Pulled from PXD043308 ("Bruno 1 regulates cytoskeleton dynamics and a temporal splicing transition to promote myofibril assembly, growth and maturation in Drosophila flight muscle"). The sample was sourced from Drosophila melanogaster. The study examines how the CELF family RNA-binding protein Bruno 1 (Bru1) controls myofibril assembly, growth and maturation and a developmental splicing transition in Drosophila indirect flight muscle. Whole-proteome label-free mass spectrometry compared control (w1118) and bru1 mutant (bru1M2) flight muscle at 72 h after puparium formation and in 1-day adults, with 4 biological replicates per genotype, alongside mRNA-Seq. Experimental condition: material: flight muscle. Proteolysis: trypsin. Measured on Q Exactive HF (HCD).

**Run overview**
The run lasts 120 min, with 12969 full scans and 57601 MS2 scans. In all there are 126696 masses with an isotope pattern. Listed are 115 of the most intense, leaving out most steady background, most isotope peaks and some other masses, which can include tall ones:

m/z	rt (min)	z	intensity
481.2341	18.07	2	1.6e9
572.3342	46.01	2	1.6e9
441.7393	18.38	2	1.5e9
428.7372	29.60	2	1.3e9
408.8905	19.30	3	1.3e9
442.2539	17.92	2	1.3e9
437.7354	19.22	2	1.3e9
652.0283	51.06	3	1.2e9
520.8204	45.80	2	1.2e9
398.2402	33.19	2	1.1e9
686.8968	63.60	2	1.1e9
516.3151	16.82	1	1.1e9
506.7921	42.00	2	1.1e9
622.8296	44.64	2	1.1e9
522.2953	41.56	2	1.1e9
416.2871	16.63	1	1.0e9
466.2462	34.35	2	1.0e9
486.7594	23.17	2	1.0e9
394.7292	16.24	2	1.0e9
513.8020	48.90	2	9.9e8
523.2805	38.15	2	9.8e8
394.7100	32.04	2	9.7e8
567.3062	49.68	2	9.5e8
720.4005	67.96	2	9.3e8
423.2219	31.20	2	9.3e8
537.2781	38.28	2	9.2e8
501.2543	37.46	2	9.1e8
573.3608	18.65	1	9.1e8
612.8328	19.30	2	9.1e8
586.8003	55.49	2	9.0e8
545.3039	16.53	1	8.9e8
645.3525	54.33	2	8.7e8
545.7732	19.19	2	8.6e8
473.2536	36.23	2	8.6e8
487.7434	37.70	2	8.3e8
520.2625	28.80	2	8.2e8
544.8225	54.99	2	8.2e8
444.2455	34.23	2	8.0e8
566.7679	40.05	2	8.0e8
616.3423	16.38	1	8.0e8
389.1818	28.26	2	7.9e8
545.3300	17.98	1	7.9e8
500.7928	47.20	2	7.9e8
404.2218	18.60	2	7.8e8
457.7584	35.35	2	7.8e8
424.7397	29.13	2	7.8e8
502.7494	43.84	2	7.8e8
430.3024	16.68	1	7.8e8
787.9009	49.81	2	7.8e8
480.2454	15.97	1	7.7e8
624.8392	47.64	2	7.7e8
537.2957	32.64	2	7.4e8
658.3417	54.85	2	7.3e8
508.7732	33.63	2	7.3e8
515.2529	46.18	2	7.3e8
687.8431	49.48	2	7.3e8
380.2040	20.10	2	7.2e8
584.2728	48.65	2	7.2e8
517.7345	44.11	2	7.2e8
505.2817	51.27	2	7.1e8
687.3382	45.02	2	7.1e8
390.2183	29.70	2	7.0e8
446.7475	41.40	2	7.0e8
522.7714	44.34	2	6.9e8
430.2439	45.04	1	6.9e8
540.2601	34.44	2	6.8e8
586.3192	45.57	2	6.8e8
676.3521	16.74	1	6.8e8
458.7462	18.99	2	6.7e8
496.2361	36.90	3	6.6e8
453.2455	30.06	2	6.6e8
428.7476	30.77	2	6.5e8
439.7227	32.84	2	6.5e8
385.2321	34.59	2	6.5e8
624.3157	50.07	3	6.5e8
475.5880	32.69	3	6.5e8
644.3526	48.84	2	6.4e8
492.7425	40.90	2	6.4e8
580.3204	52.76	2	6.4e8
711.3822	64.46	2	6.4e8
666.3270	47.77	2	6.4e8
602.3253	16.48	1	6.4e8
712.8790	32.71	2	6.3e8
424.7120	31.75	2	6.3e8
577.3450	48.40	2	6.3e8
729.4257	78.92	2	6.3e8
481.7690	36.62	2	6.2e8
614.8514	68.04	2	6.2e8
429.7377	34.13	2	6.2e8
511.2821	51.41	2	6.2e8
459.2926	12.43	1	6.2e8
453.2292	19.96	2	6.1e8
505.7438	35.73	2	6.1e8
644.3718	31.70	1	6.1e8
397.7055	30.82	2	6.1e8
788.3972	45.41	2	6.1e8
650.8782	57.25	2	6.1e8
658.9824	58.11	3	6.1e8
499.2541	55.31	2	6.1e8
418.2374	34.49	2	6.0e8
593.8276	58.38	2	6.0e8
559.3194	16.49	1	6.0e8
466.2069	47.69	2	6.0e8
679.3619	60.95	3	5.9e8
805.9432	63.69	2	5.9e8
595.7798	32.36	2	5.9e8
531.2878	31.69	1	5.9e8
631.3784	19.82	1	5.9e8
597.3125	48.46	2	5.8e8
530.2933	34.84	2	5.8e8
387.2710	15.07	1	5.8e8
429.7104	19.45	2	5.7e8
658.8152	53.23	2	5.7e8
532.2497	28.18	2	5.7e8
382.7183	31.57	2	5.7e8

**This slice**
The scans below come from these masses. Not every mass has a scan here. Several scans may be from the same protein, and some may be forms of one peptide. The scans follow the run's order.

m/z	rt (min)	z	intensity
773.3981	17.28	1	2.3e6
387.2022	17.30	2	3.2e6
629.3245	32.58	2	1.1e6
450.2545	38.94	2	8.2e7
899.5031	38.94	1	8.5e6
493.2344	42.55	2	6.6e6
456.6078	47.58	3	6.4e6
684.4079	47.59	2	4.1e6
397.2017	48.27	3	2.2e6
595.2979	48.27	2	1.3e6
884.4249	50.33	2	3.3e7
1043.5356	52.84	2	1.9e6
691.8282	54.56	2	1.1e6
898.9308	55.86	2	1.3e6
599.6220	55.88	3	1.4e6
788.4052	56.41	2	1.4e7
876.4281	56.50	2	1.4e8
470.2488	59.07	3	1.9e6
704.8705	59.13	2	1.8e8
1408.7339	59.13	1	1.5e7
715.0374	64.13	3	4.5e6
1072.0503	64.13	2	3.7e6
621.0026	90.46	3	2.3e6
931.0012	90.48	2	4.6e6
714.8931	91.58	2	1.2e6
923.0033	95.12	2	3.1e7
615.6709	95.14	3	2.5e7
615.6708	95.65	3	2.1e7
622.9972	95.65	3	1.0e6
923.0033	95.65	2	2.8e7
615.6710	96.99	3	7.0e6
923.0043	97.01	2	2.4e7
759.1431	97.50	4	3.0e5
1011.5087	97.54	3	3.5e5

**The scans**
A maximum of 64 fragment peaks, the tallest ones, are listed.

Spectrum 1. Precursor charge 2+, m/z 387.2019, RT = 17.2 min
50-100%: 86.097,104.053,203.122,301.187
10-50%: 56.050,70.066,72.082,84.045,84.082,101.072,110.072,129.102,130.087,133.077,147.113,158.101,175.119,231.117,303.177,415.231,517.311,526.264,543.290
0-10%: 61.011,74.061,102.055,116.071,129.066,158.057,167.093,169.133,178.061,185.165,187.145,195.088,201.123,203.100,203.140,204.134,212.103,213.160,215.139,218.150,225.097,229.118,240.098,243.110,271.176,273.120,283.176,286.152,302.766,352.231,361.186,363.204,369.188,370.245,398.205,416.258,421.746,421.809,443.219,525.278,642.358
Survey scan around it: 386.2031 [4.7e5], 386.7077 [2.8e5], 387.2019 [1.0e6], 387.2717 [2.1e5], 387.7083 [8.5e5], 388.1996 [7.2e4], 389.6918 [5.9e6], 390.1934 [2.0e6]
Peptide: MVQNPGK
Confidence: 0.99
Source protein: Probable isocitrate dehydrogenase [NAD] subunit alpha, mitochondrial (Idh3a, Q9VWH4)
Ions assigned:
70.066  imm. P
72.082  imm. V
84.045  imm. Q-17
84.082  imm. K-17
101.072  imm. Q
104.053  imm. M
129.102  y1-18
130.087  y1-17
147.113  y1
203.122  a2
204.134  y2
212.103  NP internal
231.117  b2
243.110  QN internal
283.176  y3-18
301.187  y3
398.205  y4-17
415.231  y4
526.264  y5-17
543.290  y5
642.358  y6

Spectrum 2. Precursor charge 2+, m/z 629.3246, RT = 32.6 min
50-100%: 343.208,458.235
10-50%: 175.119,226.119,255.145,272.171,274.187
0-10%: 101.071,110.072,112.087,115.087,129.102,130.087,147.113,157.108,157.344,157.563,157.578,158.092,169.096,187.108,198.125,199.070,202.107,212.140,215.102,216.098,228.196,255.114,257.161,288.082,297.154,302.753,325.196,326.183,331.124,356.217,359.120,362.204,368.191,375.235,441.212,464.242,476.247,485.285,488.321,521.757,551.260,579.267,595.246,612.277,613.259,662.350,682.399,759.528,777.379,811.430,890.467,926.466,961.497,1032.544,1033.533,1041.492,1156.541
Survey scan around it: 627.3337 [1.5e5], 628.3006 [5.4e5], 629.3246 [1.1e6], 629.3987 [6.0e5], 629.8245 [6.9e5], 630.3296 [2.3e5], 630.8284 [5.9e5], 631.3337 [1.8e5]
Peptide: PQAAIDSVNTNK
Confidence: 0.99
Source protein: Probable isocitrate dehydrogenase [NAD] subunit alpha, mitochondrial (Idh3a, Q9VWH4)
Ions assigned:
101.071  imm. Q
129.102  y1-18
130.087  y1-17
147.113  y1
198.125  a2
226.119  b2
297.154  b3
362.204  y3
368.191  b4
458.235  y4-18
476.247  y4
662.350  y6
777.379  y7
890.467  y8
961.497  y9
1032.544  y10

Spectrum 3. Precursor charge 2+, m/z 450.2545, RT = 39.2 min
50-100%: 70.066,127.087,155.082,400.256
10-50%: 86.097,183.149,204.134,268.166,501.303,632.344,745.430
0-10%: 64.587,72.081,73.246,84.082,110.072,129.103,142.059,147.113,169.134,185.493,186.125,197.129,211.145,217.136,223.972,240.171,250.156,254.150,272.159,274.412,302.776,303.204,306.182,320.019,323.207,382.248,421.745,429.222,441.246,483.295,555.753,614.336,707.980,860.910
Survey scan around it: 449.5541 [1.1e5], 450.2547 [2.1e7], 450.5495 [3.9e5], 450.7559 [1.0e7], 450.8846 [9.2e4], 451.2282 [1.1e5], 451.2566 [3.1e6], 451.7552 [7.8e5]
Peptide: GPLMTPVGK
Confidence: 0.99
Source protein: Probable isocitrate dehydrogenase [NAD] subunit alpha, mitochondrial (Idh3a, Q9VWH4)
Ions assigned:
70.066  imm. P
72.081  imm. V
84.082  imm. K-17
86.097  imm. L/I
127.087  a2
129.103  y1-18
147.113  y1
155.082  b2
169.134  PV-28 internal
183.149  PL-28 internal
186.125  y2-18
197.129  PV internal
204.134  y2
211.145  PL internal
240.171  a3
250.156  b3-18
254.150  PVG internal
268.166  b3
303.204  y3
382.248  y4-18
400.256  y4
421.745  y8^2
441.246  precursor-18^2
483.295  y5-18
501.303  y5
614.336  y6-18
632.344  y6
745.430  y7

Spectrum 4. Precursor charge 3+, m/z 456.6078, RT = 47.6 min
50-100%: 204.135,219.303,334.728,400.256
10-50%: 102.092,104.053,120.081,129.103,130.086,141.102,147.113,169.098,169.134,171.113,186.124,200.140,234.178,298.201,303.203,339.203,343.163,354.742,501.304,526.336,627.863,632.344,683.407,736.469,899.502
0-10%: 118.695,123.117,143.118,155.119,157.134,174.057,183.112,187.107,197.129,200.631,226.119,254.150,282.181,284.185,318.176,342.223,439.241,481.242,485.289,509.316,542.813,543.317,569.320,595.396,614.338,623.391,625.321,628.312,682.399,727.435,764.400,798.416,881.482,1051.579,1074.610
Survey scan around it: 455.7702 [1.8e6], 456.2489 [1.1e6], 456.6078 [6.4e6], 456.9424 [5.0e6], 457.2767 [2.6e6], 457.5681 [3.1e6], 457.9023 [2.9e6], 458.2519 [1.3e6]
Relative to scan 3, the neutral mass is about 468.31 Da heavier. Recurring here: scan 3's y1, y2, y3, y4, y5 and y6. Moved by the same mass: scan 3's b2 to 623.391 (b6 here), b3 to 736.469 (b7 here).
Peptide: IGLK[Carbamidomethyl]GPLMTPVGK
Confidence: 0.90
Source protein: Probable isocitrate dehydrogenase [NAD] subunit alpha, mitochondrial (Idh3a, Q9VWH4)
Ions assigned:
104.053  imm. M
129.103  y1-18
130.086  y1-17
143.118  a2
147.113  y1
169.134  PV-28 internal
171.113  b2
186.124  y2-18
187.107  y2-17
197.129  PV internal
200.631  y4^2
204.135  y2
254.150  PVG internal
303.203  y3
400.256  y4
501.304  y5
526.336  b5
542.813  y10^2
543.317  y10^2 isotope
595.396  a6
614.338  y6-18
623.391  b6
627.863  y12^2
632.344  y6
736.469  b7
899.502  y9

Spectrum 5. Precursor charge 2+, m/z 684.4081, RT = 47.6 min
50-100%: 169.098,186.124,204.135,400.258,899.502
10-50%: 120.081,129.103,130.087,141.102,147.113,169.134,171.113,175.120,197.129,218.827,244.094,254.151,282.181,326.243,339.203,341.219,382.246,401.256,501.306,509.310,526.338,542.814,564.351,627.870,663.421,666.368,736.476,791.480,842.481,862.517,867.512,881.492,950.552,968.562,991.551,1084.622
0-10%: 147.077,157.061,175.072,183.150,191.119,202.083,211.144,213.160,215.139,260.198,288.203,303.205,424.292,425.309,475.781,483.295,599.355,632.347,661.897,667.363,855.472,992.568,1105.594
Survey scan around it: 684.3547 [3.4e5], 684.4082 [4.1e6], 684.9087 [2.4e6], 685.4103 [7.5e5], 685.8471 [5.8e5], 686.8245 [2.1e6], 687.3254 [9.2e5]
Peptide: none found

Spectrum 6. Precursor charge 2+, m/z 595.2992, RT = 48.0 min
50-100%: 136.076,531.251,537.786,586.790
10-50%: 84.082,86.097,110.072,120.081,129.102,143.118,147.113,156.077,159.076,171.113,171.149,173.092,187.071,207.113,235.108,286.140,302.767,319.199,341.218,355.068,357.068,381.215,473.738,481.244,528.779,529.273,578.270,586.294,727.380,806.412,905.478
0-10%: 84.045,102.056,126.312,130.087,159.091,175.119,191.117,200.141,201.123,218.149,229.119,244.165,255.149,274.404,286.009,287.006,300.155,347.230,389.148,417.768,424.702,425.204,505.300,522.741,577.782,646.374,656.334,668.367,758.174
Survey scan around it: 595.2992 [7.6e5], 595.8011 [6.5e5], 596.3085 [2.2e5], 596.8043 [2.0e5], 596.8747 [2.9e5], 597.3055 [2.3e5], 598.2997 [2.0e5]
Peptide: VAEYAFQYAK
Confidence: 0.99
Source protein: Probable isocitrate dehydrogenase [NAD] subunit alpha, mitochondrial (Idh3a, Q9VWH4)
Ions assigned:
84.045  imm. E-18
84.082  imm. K-17
102.056  imm. E
120.081  imm. F
129.102  y1-18
130.087  y1-17
136.076  imm. Y
143.118  a2
147.113  y1
171.113  b2
200.141  y2-18
201.123  y2-17
218.149  y2
300.155  b3
381.215  y3
586.294  precursor-18^2
586.790  precursor-17^2
656.334  y5
727.380  y6

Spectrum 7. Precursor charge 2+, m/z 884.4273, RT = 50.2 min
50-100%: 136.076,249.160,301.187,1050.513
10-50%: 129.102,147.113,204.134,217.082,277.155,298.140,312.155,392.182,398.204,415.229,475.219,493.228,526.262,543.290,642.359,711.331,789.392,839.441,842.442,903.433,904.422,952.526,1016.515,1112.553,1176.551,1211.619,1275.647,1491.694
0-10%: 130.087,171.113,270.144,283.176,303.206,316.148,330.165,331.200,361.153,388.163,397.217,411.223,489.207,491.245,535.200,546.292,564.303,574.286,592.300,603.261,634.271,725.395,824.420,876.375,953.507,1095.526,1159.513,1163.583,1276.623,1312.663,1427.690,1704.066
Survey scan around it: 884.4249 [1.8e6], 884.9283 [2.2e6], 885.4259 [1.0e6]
Against scan 1, this peptide measures about 994.45 Da heavier. Recurring here: scan 1's y1, y2, y3, y4, y5 and y6.
Peptide: YLDTVC[Carbamidomethyl]LNM[Oxidation]VQNPGK
Confidence: 0.99
Source protein: Probable isocitrate dehydrogenase [NAD] subunit alpha, mitochondrial (Idh3a, Q9VWH4)
Ions assigned:
129.102  y1-18
130.087  y1-17
136.076  imm. Y
147.113  y1
204.134  y2
217.082  DT internal
249.160  a2
277.155  b2
283.176  y3-18
298.140  DTV-18 internal
301.187  y3
312.155  LDT-18 internal
316.148  DTV internal
330.165  LDT internal
361.153  TVC[Carbamidomethyl] internal
388.163  C[Carbamidomethyl]LN internal
392.182  b3
397.217  y4-18
398.204  y4-17
415.229  y4
475.219  b4-18
493.228  b4
526.262  y5-17
535.200  C[Carbamidomethyl]LNM[Oxidation] internal
543.290  y5
564.303  a5
574.286  b5-18
592.300  b5
642.359  y6
725.395  y7-64
789.392  y7
839.441  y8-64
903.433  y8
952.526  y9-64
1016.515  y9
1112.553  y10-64
1159.513  y10-17
1176.551  y10
1211.619  y11-64
1312.663  y12-64
1427.690  y13-64
1491.694  y13

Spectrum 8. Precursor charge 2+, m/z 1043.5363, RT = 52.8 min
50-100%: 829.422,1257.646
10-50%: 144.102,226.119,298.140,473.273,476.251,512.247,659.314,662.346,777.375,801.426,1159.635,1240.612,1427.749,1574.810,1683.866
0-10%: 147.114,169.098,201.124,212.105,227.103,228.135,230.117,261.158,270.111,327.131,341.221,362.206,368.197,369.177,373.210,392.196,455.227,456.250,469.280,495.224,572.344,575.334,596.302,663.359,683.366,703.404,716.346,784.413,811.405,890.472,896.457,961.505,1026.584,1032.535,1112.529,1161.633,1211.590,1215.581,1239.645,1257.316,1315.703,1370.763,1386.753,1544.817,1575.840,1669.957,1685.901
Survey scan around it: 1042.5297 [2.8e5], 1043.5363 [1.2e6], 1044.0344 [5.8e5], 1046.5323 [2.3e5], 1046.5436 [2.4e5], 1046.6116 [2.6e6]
Compared with scan 2, the neutral mass is about 828.42 Da heavier. The peaks in common include that scan's y1, y3, y4, y6, y7, y8, y9 and y10.
Peptide: [Carbamidomethyl]-GPDGKFGIPQAAIDSVNTNK
Confidence: 0.55
Also possible: GPDGK[Carbamidomethyl]FGIPQAAIDSVNTNK - 0.15
Source protein: Probable isocitrate dehydrogenase [NAD] subunit alpha, mitochondrial (Idh3a, Q9VWH4), if the peptide is right
Ions assigned (first sequence):
147.114  y1
212.105  b2
226.119  PQ internal
261.158  y2
270.111  PDG internal
327.131  b3
362.206  y3
368.197  PQAA internal
476.251  y4
495.224  b5-17
512.247  b5
596.302  PQAAID internal
659.314  b6
662.346  y6
716.346  b7
777.375  y7
801.426  a8
811.405  b8-18
829.422  b8
890.472  y8
961.505  y9
1032.535  y10
1239.645  y12-18
1240.612  y12-17
1257.646  y12
1427.749  y14
1574.810  y15
1685.901  y16-17

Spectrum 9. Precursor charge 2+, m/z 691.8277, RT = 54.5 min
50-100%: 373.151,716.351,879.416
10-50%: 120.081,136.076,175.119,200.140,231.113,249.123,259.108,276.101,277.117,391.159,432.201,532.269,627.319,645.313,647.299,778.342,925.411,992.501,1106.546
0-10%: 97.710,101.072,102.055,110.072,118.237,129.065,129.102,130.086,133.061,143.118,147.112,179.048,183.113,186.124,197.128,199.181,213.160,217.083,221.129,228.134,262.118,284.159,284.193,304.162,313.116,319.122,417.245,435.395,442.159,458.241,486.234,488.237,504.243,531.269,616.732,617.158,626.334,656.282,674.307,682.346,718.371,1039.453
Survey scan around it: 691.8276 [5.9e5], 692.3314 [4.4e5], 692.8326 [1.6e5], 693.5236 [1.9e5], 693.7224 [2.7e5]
Peptide: EFNLYANVRPC[Carbamidomethyl]
Confidence: 0.99
Source protein: Probable isocitrate dehydrogenase [NAD] subunit alpha, mitochondrial (Idh3a, Q9VWH4)
Ions assigned:
102.055  a1
120.081  imm. F
136.076  imm. Y
179.048  y1
200.140  NL-28 internal
228.134  NL internal
249.123  a2
259.108  b2-18
262.118  FN internal
276.101  y2
277.117  b2
373.151  b3-18
391.159  b3
432.201  y3
486.234  b4-18
488.237  y8-17^2
504.243  b4
531.269  y4
627.319  y10^2
645.313  y5
716.351  y6
879.416  y7
992.501  y8
1106.546  y9

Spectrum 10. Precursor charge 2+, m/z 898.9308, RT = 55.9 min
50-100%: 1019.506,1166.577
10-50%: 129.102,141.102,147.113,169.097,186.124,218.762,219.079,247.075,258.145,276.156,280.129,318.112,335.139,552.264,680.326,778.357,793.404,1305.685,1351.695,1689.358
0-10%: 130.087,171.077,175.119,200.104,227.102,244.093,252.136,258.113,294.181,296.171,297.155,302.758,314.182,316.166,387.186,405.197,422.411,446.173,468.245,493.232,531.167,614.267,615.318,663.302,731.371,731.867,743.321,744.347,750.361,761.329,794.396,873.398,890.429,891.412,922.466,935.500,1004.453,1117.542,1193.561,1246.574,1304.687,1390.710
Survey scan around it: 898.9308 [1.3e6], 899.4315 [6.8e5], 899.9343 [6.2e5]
Peptide: DMAQK[Carbamidomethyl]FPEIQFEEK
Confidence: 0.90
Source protein: Probable isocitrate dehydrogenase [NAD] subunit alpha, mitochondrial (Idh3a, Q9VWH4)
Ions assigned:
129.102  y1-18
130.087  y1-17
147.113  y1
200.104  AQ internal
219.079  a2
227.102  PE internal
247.075  b2
258.145  y2-18
276.156  y2
314.182  QK[Carbamidomethyl] internal
318.112  b3
387.186  y3-18
405.197  y3
446.173  b4
468.245  PEIQ internal
552.264  y4
614.267  b5-17
615.318  PEIQF internal
663.302  y5-17
680.326  y5
731.371  y11-18^2
731.867  y11-17^2
750.361  a6
761.329  b6-17
778.357  b6
793.404  y6
890.429  precursor-17^2
1004.453  b8
1019.506  y8
1117.542  b9
1166.577  y9
1351.695  y10

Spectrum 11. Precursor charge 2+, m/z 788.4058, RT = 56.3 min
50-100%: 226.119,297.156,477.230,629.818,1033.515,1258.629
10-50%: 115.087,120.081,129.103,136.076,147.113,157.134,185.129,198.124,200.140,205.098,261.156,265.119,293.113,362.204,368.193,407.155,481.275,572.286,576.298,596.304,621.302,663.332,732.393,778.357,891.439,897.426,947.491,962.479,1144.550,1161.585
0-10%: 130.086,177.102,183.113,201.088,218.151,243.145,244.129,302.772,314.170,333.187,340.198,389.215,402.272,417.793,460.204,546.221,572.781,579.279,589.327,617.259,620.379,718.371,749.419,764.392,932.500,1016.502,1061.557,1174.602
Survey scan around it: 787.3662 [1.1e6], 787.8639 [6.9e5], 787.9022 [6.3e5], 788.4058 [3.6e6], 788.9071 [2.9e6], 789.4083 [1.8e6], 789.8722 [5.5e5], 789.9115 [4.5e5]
Peptide: FGIPQAAIDSVN[Deamidated]TNK
Confidence: 0.99
Source protein: Probable isocitrate dehydrogenase [NAD] subunit alpha, mitochondrial (Idh3a, Q9VWH4)
Ions assigned:
120.081  imm. F
129.103  y1-18
130.086  y1-17
147.113  y1
157.134  AI-28 internal
177.102  a2
185.129  AI internal
198.124  PQ-28 internal
205.098  b2
226.119  PQ internal
243.145  y2-18
244.129  y2-17
261.156  y2
297.156  PQA internal
362.204  y3
368.193  PQAA internal
460.204  y4-17
477.230  y4
481.275  PQAAI internal
572.286  y11-18^2
572.781  y11-17^2
576.298  y5
596.304  PQAAID internal
621.302  y12-17^2
629.818  y12^2
663.332  y6
778.357  y7
891.439  y8
962.479  y9
1033.515  y10
1144.550  y11-17
1161.585  y11
1258.629  y12

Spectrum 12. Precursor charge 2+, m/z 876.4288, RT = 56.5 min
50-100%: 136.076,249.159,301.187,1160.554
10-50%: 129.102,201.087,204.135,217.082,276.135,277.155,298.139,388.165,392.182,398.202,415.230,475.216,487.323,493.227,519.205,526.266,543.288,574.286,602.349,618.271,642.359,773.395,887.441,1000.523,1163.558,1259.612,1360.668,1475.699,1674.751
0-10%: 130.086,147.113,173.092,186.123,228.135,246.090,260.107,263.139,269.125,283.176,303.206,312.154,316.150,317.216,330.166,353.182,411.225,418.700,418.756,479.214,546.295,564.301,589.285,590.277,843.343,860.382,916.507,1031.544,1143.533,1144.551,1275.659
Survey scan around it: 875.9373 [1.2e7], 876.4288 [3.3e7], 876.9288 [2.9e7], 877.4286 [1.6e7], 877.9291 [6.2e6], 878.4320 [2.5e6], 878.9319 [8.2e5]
Compared with scan 7, the neutral mass is about 16.00 Da lighter. Recurring here: that scan's b3, b4, y1, y2, y3, y4, y5 and y6. Shifted by that mass: that scan's y7 to 773.395, y8 to 887.441, y9 to 1000.523, y10 to 1160.554, y13 to 1475.699.
Peptide: YLDTVC[Carbamidomethyl]LNMVQNPGK
Confidence: 0.99
Source protein: Probable isocitrate dehydrogenase [NAD] subunit alpha, mitochondrial (Idh3a, Q9VWH4)
Ions assigned:
129.102  y1-18
130.086  y1-17
136.076  imm. Y
147.113  y1
186.123  y2-18
204.135  y2
217.082  DT internal
228.135  LN internal
246.090  NM internal
249.159  a2
260.107  VC[Carbamidomethyl] internal
269.125  NPG internal
277.155  b2
283.176  y3-18
298.139  DTV-18 internal
301.187  y3
312.154  LDT-18 internal
316.150  DTV internal
330.166  LDT internal
388.165  C[Carbamidomethyl]LN internal
392.182  b3
398.202  y4-17
415.230  y4
475.216  b4-18
493.227  b4
519.205  C[Carbamidomethyl]LNM internal
526.266  y5-17
543.288  y5
574.286  b5-18
642.359  y6
773.395  y7
887.441  y8
1000.523  y9
1143.533  y10-17
1160.554  y10
1259.612  y11
1360.668  y12
1475.699  y13
Apparently also in the isolation window: EAFQLMDADKDGIIGK [z=2] - b2 201.087, y3 317.216, y5 487.323, y6 602.349, y9 916.507, y12 1275.659

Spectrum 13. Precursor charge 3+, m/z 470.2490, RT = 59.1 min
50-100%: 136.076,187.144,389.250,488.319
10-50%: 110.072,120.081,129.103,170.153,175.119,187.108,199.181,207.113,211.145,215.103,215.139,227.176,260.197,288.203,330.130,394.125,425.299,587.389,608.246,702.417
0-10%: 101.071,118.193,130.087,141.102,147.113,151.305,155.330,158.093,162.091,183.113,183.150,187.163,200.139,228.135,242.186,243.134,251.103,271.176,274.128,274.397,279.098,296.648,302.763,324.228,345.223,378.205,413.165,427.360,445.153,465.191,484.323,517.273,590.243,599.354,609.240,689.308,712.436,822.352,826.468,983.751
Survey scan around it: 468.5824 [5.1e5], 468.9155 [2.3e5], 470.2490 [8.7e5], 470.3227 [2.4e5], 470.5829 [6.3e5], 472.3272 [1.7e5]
Peptide: TLYDDVDVVTIR
Confidence: 0.99
Source protein: Probable isocitrate dehydrogenase [NAD] subunit alpha, mitochondrial (Idh3a, Q9VWH4)
Ions assigned:
136.076  imm. Y
158.093  y1-17
175.119  y1
187.108  DV-28 internal
187.144  a2
215.103  DV internal
215.139  b2
251.103  YD-28 internal
271.176  y2-17
279.098  YD internal
288.203  y2
330.130  DDV internal
378.205  b3
389.250  y3
394.125  YDD internal
445.153  DDVD internal
488.319  y4
587.389  y5
590.243  b5-18
689.308  b6-18
702.417  y6
822.352  b7

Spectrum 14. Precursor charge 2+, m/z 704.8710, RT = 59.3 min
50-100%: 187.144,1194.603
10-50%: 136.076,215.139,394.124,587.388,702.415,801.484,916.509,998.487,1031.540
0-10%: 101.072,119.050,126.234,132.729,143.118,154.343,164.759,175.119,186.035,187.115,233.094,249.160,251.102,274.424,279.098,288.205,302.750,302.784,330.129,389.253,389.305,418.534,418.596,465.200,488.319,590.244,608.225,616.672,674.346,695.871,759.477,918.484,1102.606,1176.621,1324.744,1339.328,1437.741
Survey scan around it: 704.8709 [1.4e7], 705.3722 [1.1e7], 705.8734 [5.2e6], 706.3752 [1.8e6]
Same neutral mass as scan 13, at another charge and at about the same time. Recurring here: scan 13's b2, y1, y2, y3, y4, y5 and y6.
Peptide: TLYDDVDVVTIR
Confidence: 0.99
Source protein: Probable isocitrate dehydrogenase [NAD] subunit alpha, mitochondrial (Idh3a, Q9VWH4)
Ions assigned:
136.076  imm. Y
175.119  y1
187.144  a2
215.139  b2
251.102  YD-28 internal
279.098  YD internal
288.205  y2
330.129  DDV internal
389.253  y3
394.124  YDD internal
488.319  y4
587.388  y5
590.244  b5-18
695.871  precursor-18^2
702.415  y6
801.484  y7
916.509  y8
1031.540  y9
1194.603  y10

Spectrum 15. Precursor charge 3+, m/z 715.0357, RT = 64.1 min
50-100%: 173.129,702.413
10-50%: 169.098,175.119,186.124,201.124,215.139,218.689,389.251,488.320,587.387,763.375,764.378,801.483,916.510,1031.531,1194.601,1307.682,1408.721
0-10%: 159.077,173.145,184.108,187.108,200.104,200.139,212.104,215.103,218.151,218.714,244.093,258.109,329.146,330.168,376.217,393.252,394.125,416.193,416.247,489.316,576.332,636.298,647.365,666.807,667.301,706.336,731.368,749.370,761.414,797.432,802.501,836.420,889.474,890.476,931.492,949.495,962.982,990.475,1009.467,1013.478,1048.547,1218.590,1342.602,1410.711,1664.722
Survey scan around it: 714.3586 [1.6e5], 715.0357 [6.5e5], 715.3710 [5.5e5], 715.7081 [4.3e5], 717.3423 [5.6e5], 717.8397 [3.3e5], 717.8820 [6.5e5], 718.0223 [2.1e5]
Relative to scan 14, this peptide measures about 734.36 Da heavier. The peaks in common include scan 14's y3, y4, y5, y6, y7, y8, y9 and y10. Shifted by that mass: scan 14's b2 to 949.495 (b8 here).
Peptide: SLEGYK[Carbamidomethyl]TLYDDVDVVTIR
Confidence: 0.90
Source protein: Probable isocitrate dehydrogenase [NAD] subunit alpha, mitochondrial (Idh3a, Q9VWH4)
Ions assigned:
173.129  a2
175.119  y1
186.124  y3-18^2
187.108  DV-28 internal
201.124  b2
215.103  DV internal
215.139  TL internal
330.168  b3
389.251  y3
394.125  YDD internal
488.320  y4
587.387  y5
702.413  y6
797.432  y13^2
801.483  y7
836.420  b7
916.510  y8
931.492  b8-18
949.495  b8
962.982  y16-18^2
1031.531  y9
1194.601  y10
1307.682  y11
1342.602  b11
1408.721  y12

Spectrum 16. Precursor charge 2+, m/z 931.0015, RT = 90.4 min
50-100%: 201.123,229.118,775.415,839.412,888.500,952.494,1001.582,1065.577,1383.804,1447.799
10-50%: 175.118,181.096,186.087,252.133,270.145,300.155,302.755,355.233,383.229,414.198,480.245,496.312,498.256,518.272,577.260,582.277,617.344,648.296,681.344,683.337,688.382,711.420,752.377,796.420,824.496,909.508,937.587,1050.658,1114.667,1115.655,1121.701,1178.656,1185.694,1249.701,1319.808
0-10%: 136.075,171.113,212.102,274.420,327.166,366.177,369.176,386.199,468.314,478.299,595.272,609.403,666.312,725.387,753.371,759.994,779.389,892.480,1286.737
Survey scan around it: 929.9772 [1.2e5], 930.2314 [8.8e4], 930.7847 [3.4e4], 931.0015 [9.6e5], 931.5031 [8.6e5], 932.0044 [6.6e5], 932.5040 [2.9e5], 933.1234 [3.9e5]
Peptide: DLANPTALLLSAVM[Oxidation]M[Oxidation]LR
Confidence: 0.99
Source protein: Probable isocitrate dehydrogenase [NAD] subunit alpha, mitochondrial (Idh3a, Q9VWH4)
Ions assigned:
171.113  AV internal
175.118  y1
186.087  AN internal
201.123  a2
212.102  NP internal
229.118  b2
252.133  PTA-18 internal
270.145  PTA internal
300.155  b3
383.229  PTAL internal
414.198  b4
496.312  PTALL internal
518.272  y4-64
582.277  y4
595.272  b6-17
617.344  y5-64
666.312  b7-17
681.344  y5
683.337  b7
688.382  y6-64
752.377  y6
775.415  y7-64
779.389  b8-17
796.420  b8
839.412  y7
888.500  y8-64
892.480  b9-17
909.508  b9
952.494  y8
1001.582  y9-64
1065.577  y9
1114.667  y10-64
1178.656  y10
1185.694  y11-64
1249.701  y11
1383.804  y13-64
1447.799  y13

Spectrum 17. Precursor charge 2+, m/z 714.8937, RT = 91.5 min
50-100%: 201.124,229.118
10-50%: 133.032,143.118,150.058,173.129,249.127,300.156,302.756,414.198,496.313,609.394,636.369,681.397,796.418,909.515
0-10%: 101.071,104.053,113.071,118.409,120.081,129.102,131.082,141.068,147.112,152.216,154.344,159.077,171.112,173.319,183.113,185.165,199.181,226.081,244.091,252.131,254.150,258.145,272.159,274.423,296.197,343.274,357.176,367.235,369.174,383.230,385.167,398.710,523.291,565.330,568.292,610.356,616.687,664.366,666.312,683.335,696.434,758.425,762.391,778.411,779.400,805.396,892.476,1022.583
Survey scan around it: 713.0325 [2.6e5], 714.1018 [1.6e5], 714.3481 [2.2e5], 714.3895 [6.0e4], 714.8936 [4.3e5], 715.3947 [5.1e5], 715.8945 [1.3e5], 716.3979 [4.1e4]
Compared with scan 16, the neutral mass is about 432.22 Da lighter. The peaks in common include that scan's b2, b3, b4, b7 and b8. Moved by the same mass: that scan's y4 to 150.058 (y1 here), y5 to 249.127 (y2 here).
Peptide: DLANPTALLLSAVM
Confidence: 0.99
Source protein: Probable isocitrate dehydrogenase [NAD] subunit alpha, mitochondrial (Idh3a, Q9VWH4)
Ions assigned:
104.053  imm. M
131.082  SA-28 internal
141.068  SA-18 internal
143.118  AV-28 internal
150.058  y1
159.077  SA internal
171.112  AV internal
201.124  a2
229.118  b2
249.127  y2
258.145  SAV internal
272.159  a3
300.156  b3
383.230  PTAL internal
414.198  b4
496.313  PTALL internal
609.394  PTALLL internal
666.312  b7-17
683.335  b7
778.411  b8-18
779.400  b8-17
796.418  b8
892.476  b9-17
1022.583  b10

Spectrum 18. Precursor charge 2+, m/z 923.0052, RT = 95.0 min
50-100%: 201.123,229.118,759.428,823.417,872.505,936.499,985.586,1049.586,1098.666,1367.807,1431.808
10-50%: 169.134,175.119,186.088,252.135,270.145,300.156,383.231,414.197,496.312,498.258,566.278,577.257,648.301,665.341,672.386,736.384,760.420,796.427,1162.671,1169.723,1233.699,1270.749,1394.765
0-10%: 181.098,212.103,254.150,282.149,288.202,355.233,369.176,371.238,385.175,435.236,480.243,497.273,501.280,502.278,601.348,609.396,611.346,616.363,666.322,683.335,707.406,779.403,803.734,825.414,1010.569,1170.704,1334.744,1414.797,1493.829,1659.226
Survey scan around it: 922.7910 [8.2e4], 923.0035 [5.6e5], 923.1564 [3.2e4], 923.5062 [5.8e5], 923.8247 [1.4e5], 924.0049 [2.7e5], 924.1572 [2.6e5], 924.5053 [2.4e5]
Against scan 16, the neutral mass is about 15.99 Da lighter. The peaks in common include scan 16's b2, b3, b4, b7, b8 and y1. Shifted by that mass: scan 16's y4 to 566.278, y5 to 665.341, y6 to 736.384, y7 to 823.417, y8 to 936.499.
Peptide: DLANPTALLLSAVMM[Oxidation]LR
Confidence: 0.90
Also possible: DLANPTALLLSAVM[Oxidation]MLR - 0.10
Source protein: Probable isocitrate dehydrogenase [NAD] subunit alpha, mitochondrial (Idh3a, Q9VWH4)
Ions assigned (first sequence):
175.119  y1
186.088  AN internal
201.123  a2
212.103  NP internal
229.118  b2
252.135  PTA-18 internal
270.145  PTA internal
282.149  b3-18
288.202  y2
300.156  b3
371.238  y3-64
383.231  PTAL internal
414.197  b4
435.236  y3
496.312  PTALL internal
502.278  y4-64
566.278  y4
601.348  y5-64
609.396  PTALLL internal
665.341  y5
672.386  y6-64
683.335  b7
707.406  y13-18^2
736.384  y6
779.403  b8-17
796.427  b8
823.417  y7
872.505  y8-64
936.499  y8
985.586  y9-64
1049.586  y9
1098.666  y10-64
1162.671  y10
1233.699  y11
1270.749  y12-64
1334.744  y12
1367.807  y13-64
1414.797  y13-17
1431.808  y13

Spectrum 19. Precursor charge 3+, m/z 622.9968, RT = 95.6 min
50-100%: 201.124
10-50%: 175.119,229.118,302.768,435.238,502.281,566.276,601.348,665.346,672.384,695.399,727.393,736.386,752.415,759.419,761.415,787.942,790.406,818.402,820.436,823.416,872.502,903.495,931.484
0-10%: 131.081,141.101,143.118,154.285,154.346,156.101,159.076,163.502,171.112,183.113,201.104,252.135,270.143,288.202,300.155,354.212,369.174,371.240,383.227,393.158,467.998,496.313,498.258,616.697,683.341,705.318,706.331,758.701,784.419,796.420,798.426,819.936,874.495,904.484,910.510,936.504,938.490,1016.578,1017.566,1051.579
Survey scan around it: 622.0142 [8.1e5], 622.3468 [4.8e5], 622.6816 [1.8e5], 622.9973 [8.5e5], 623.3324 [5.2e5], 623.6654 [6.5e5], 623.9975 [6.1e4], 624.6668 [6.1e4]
Peptide: no confident match

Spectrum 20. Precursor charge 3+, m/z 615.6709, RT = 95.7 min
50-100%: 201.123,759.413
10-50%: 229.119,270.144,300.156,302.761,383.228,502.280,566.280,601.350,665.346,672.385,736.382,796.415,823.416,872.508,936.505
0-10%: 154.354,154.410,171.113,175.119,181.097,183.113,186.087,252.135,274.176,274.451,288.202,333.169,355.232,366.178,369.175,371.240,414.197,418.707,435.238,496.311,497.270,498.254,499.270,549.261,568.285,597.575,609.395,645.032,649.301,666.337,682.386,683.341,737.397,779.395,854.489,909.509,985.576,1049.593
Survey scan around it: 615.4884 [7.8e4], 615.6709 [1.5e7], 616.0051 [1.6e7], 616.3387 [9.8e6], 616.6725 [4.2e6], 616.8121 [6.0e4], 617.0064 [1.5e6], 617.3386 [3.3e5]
The same neutral mass as scan 18, in a different charge state. The peaks in common include that scan's y2, y3, y4, y5, y6, y7, y8 and y9.
Peptide: DLANPTALLLSAVMM[Oxidation]LR
Confidence: 0.98
Source protein: Probable isocitrate dehydrogenase [NAD] subunit alpha, mitochondrial (Idh3a, Q9VWH4)
Ions assigned:
171.113  AV internal
175.119  y1
186.087  AN internal
201.123  a2
229.119  b2
252.135  PTA-18 internal
270.144  PTA internal
288.202  y2
300.156  b3
371.240  y3-64
383.228  PTAL internal
414.197  b4
435.238  y3
496.311  PTALL internal
502.280  y4-64
549.261  y4-17
566.280  y4
601.350  y5-64
609.395  PTALLL internal
665.346  y5
672.385  y6-64
683.341  b7
736.382  y6
759.413  y7-64
779.395  b8-17
796.415  b8
823.416  y7
872.508  y8-64
909.509  b9
936.505  y8
1049.593  y9

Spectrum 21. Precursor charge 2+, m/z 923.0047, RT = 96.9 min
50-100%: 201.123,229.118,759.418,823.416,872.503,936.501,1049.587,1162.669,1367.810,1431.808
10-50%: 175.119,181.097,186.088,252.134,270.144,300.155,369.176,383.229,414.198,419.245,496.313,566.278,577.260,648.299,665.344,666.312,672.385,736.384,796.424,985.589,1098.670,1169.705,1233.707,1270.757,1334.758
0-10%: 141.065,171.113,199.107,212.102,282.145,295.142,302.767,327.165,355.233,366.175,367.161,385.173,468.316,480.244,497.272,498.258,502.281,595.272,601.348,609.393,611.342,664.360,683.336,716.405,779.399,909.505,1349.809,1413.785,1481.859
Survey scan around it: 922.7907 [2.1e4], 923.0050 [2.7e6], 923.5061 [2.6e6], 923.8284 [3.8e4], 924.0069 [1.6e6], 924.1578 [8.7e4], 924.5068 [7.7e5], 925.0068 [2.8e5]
The same precursor as scan 18, but 2 min later. A modification may sit on another residue here, which would move the fragments between the two sites. Recurring here: that scan's y6, y7, y8, y9, y10, y11, y12 and y13.
Peptide: DLANPTALLLSAVM[Oxidation]MLR
Confidence: 0.85
Also possible: DLANPTALLLSAVMM[Oxidation]LR - 0.15
Source protein: Probable isocitrate dehydrogenase [NAD] subunit alpha, mitochondrial (Idh3a, Q9VWH4)
Ions assigned (first sequence):
171.113  AV internal
175.119  y1
181.097  PT-18 internal
186.088  AN internal
199.107  PT internal
201.123  a2
212.102  NP internal
229.118  b2
252.134  PTA-18 internal
270.144  PTA internal
282.145  b3-18
300.155  b3
383.229  PTAL internal
414.198  b4
419.245  y3
496.313  PTALL internal
502.281  y4-64
566.278  y4
595.272  b6-17
601.348  y5-64
609.393  PTALLL internal
665.344  y5
666.312  b7-17
672.385  y6-64
683.336  b7
716.405  y13^2
736.384  y6
759.418  y7-64
779.399  b8-17
796.424  b8
823.416  y7
872.503  y8-64
909.505  b9
936.501  y8
985.589  y9-64
1049.587  y9
1098.670  y10-64
1162.669  y10
1169.705  y11-64
1233.707  y11
1270.757  y12-64
1334.758  y12
1367.810  y13-64
1413.785  y13-18
1431.808  y13
1481.859  y14-64

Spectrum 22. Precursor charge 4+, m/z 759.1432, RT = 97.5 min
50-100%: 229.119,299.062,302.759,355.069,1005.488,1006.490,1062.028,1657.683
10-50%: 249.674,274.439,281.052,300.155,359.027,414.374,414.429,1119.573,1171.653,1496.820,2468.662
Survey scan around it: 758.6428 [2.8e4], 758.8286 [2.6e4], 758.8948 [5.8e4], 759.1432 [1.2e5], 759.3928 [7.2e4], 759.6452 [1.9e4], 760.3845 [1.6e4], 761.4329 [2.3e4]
Peptide: DLANPTALLLSAVMMLRHMELNTYADK with an M+2 precursor
Confidence: 0.55
Source protein: Probable isocitrate dehydrogenase [NAD] subunit alpha, mitochondrial (Idh3a, Q9VWH4), if the peptide is right
Ions assigned:
229.119  b2
300.155  b3
1005.488  y17^2
1062.028  y18^2

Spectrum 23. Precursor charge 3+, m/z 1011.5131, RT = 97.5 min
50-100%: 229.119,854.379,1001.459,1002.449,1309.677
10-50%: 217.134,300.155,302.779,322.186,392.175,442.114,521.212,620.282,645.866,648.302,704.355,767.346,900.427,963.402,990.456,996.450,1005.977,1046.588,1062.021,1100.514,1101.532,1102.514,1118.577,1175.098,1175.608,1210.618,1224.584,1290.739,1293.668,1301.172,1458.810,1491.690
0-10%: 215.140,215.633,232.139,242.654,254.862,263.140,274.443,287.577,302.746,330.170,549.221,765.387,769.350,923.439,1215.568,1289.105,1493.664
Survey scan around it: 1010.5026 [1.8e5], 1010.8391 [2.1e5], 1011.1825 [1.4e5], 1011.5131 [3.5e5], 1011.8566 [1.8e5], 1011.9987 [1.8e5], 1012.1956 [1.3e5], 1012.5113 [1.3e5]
Peptide: DLAN[Deamidated]PTALLLSAVMMLRHMELNTYADK
Confidence: 0.80
Also possible: DLANPTALLLSAVMMLRHMELNTYADK with an M+1 precursor - 0.10
Source protein: Probable isocitrate dehydrogenase [NAD] subunit alpha, mitochondrial (Idh3a, Q9VWH4)
Ions assigned (first sequence):
229.119  b2
300.155  b3
1062.021  y18^2
1118.577  y19^2
1175.098  y20^2
1175.608  y20^2 isotope
1210.618  y21^2
1301.172  y23-17^2
1309.677  y23^2

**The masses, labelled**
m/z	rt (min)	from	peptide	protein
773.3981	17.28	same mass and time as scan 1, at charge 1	MVQNPGK	Idh3a
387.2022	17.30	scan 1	MVQNPGK	Idh3a
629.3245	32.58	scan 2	PQAAIDSVNTNK	Idh3a
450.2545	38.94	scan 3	GPLMTPVGK	Idh3a
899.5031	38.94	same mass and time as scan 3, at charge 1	GPLMTPVGK	Idh3a
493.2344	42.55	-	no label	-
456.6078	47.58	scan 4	IGLK[Carbamidomethyl]GPLMTPVGK	Idh3a
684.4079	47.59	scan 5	no label	-
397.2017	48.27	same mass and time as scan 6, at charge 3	VAEYAFQYAK	Idh3a
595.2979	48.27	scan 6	VAEYAFQYAK	Idh3a
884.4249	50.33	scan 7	YLDTVC[Carbamidomethyl]LNM[Oxidation]VQNPGK	Idh3a
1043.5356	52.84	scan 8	[Carbamidomethyl]-GPDGKFGIPQAAIDSVNTNK (uncertain)	Idh3a, if the peptide is right
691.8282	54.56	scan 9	EFNLYANVRPC[Carbamidomethyl]	Idh3a
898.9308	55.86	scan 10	DMAQK[Carbamidomethyl]FPEIQFEEK	Idh3a
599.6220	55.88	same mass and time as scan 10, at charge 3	DMAQK[Carbamidomethyl]FPEIQFEEK	Idh3a
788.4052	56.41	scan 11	FGIPQAAIDSVN[Deamidated]TNK	Idh3a
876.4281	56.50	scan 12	YLDTVC[Carbamidomethyl]LNMVQNPGK	Idh3a
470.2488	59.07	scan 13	TLYDDVDVVTIR	Idh3a
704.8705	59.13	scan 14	TLYDDVDVVTIR	Idh3a
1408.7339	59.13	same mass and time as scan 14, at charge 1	TLYDDVDVVTIR	Idh3a
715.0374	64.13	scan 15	SLEGYK[Carbamidomethyl]TLYDDVDVVTIR	Idh3a
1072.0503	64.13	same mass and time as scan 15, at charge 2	SLEGYK[Carbamidomethyl]TLYDDVDVVTIR	Idh3a
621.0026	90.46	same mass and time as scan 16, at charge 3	DLANPTALLLSAVM[Oxidation]M[Oxidation]LR	Idh3a
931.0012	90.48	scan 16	DLANPTALLLSAVM[Oxidation]M[Oxidation]LR	Idh3a
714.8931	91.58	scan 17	DLANPTALLLSAVM	Idh3a
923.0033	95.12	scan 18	DLANPTALLLSAVMM[Oxidation]LR (site uncertain)	Idh3a
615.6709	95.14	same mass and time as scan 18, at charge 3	DLANPTALLLSAVMM[Oxidation]LR (site uncertain)	Idh3a
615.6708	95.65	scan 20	DLANPTALLLSAVMM[Oxidation]LR	Idh3a
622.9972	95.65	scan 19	no label	-
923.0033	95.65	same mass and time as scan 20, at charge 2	DLANPTALLLSAVMM[Oxidation]LR	Idh3a
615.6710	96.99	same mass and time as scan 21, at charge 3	DLANPTALLLSAVM[Oxidation]MLR (site uncertain)	Idh3a
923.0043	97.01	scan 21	DLANPTALLLSAVM[Oxidation]MLR (site uncertain)	Idh3a
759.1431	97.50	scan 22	DLANPTALLLSAVMMLRHMELNTYADK with an M+2 precursor (uncertain)	Idh3a, if the peptide is right
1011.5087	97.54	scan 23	DLAN[Deamidated]PTALLLSAVMMLRHMELNTYADK (uncertain)	Idh3a

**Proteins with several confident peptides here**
- Scans 1, 2, 3, 4, 6, 7, 9, 10, 11, 12, 13, 14, 15, 16, 17, 18, 20, 21 and 23: 14 peptides of Probable isocitrate dehydrogenase [NAD] subunit alpha, mitochondrial (Idh3a, Q9VWH4). These scans cover residues 94-121, 133-143, 145-162, 195-204, 233-261 and 315-341 of its 377 residues. Scans 8 and 22 may belong here too.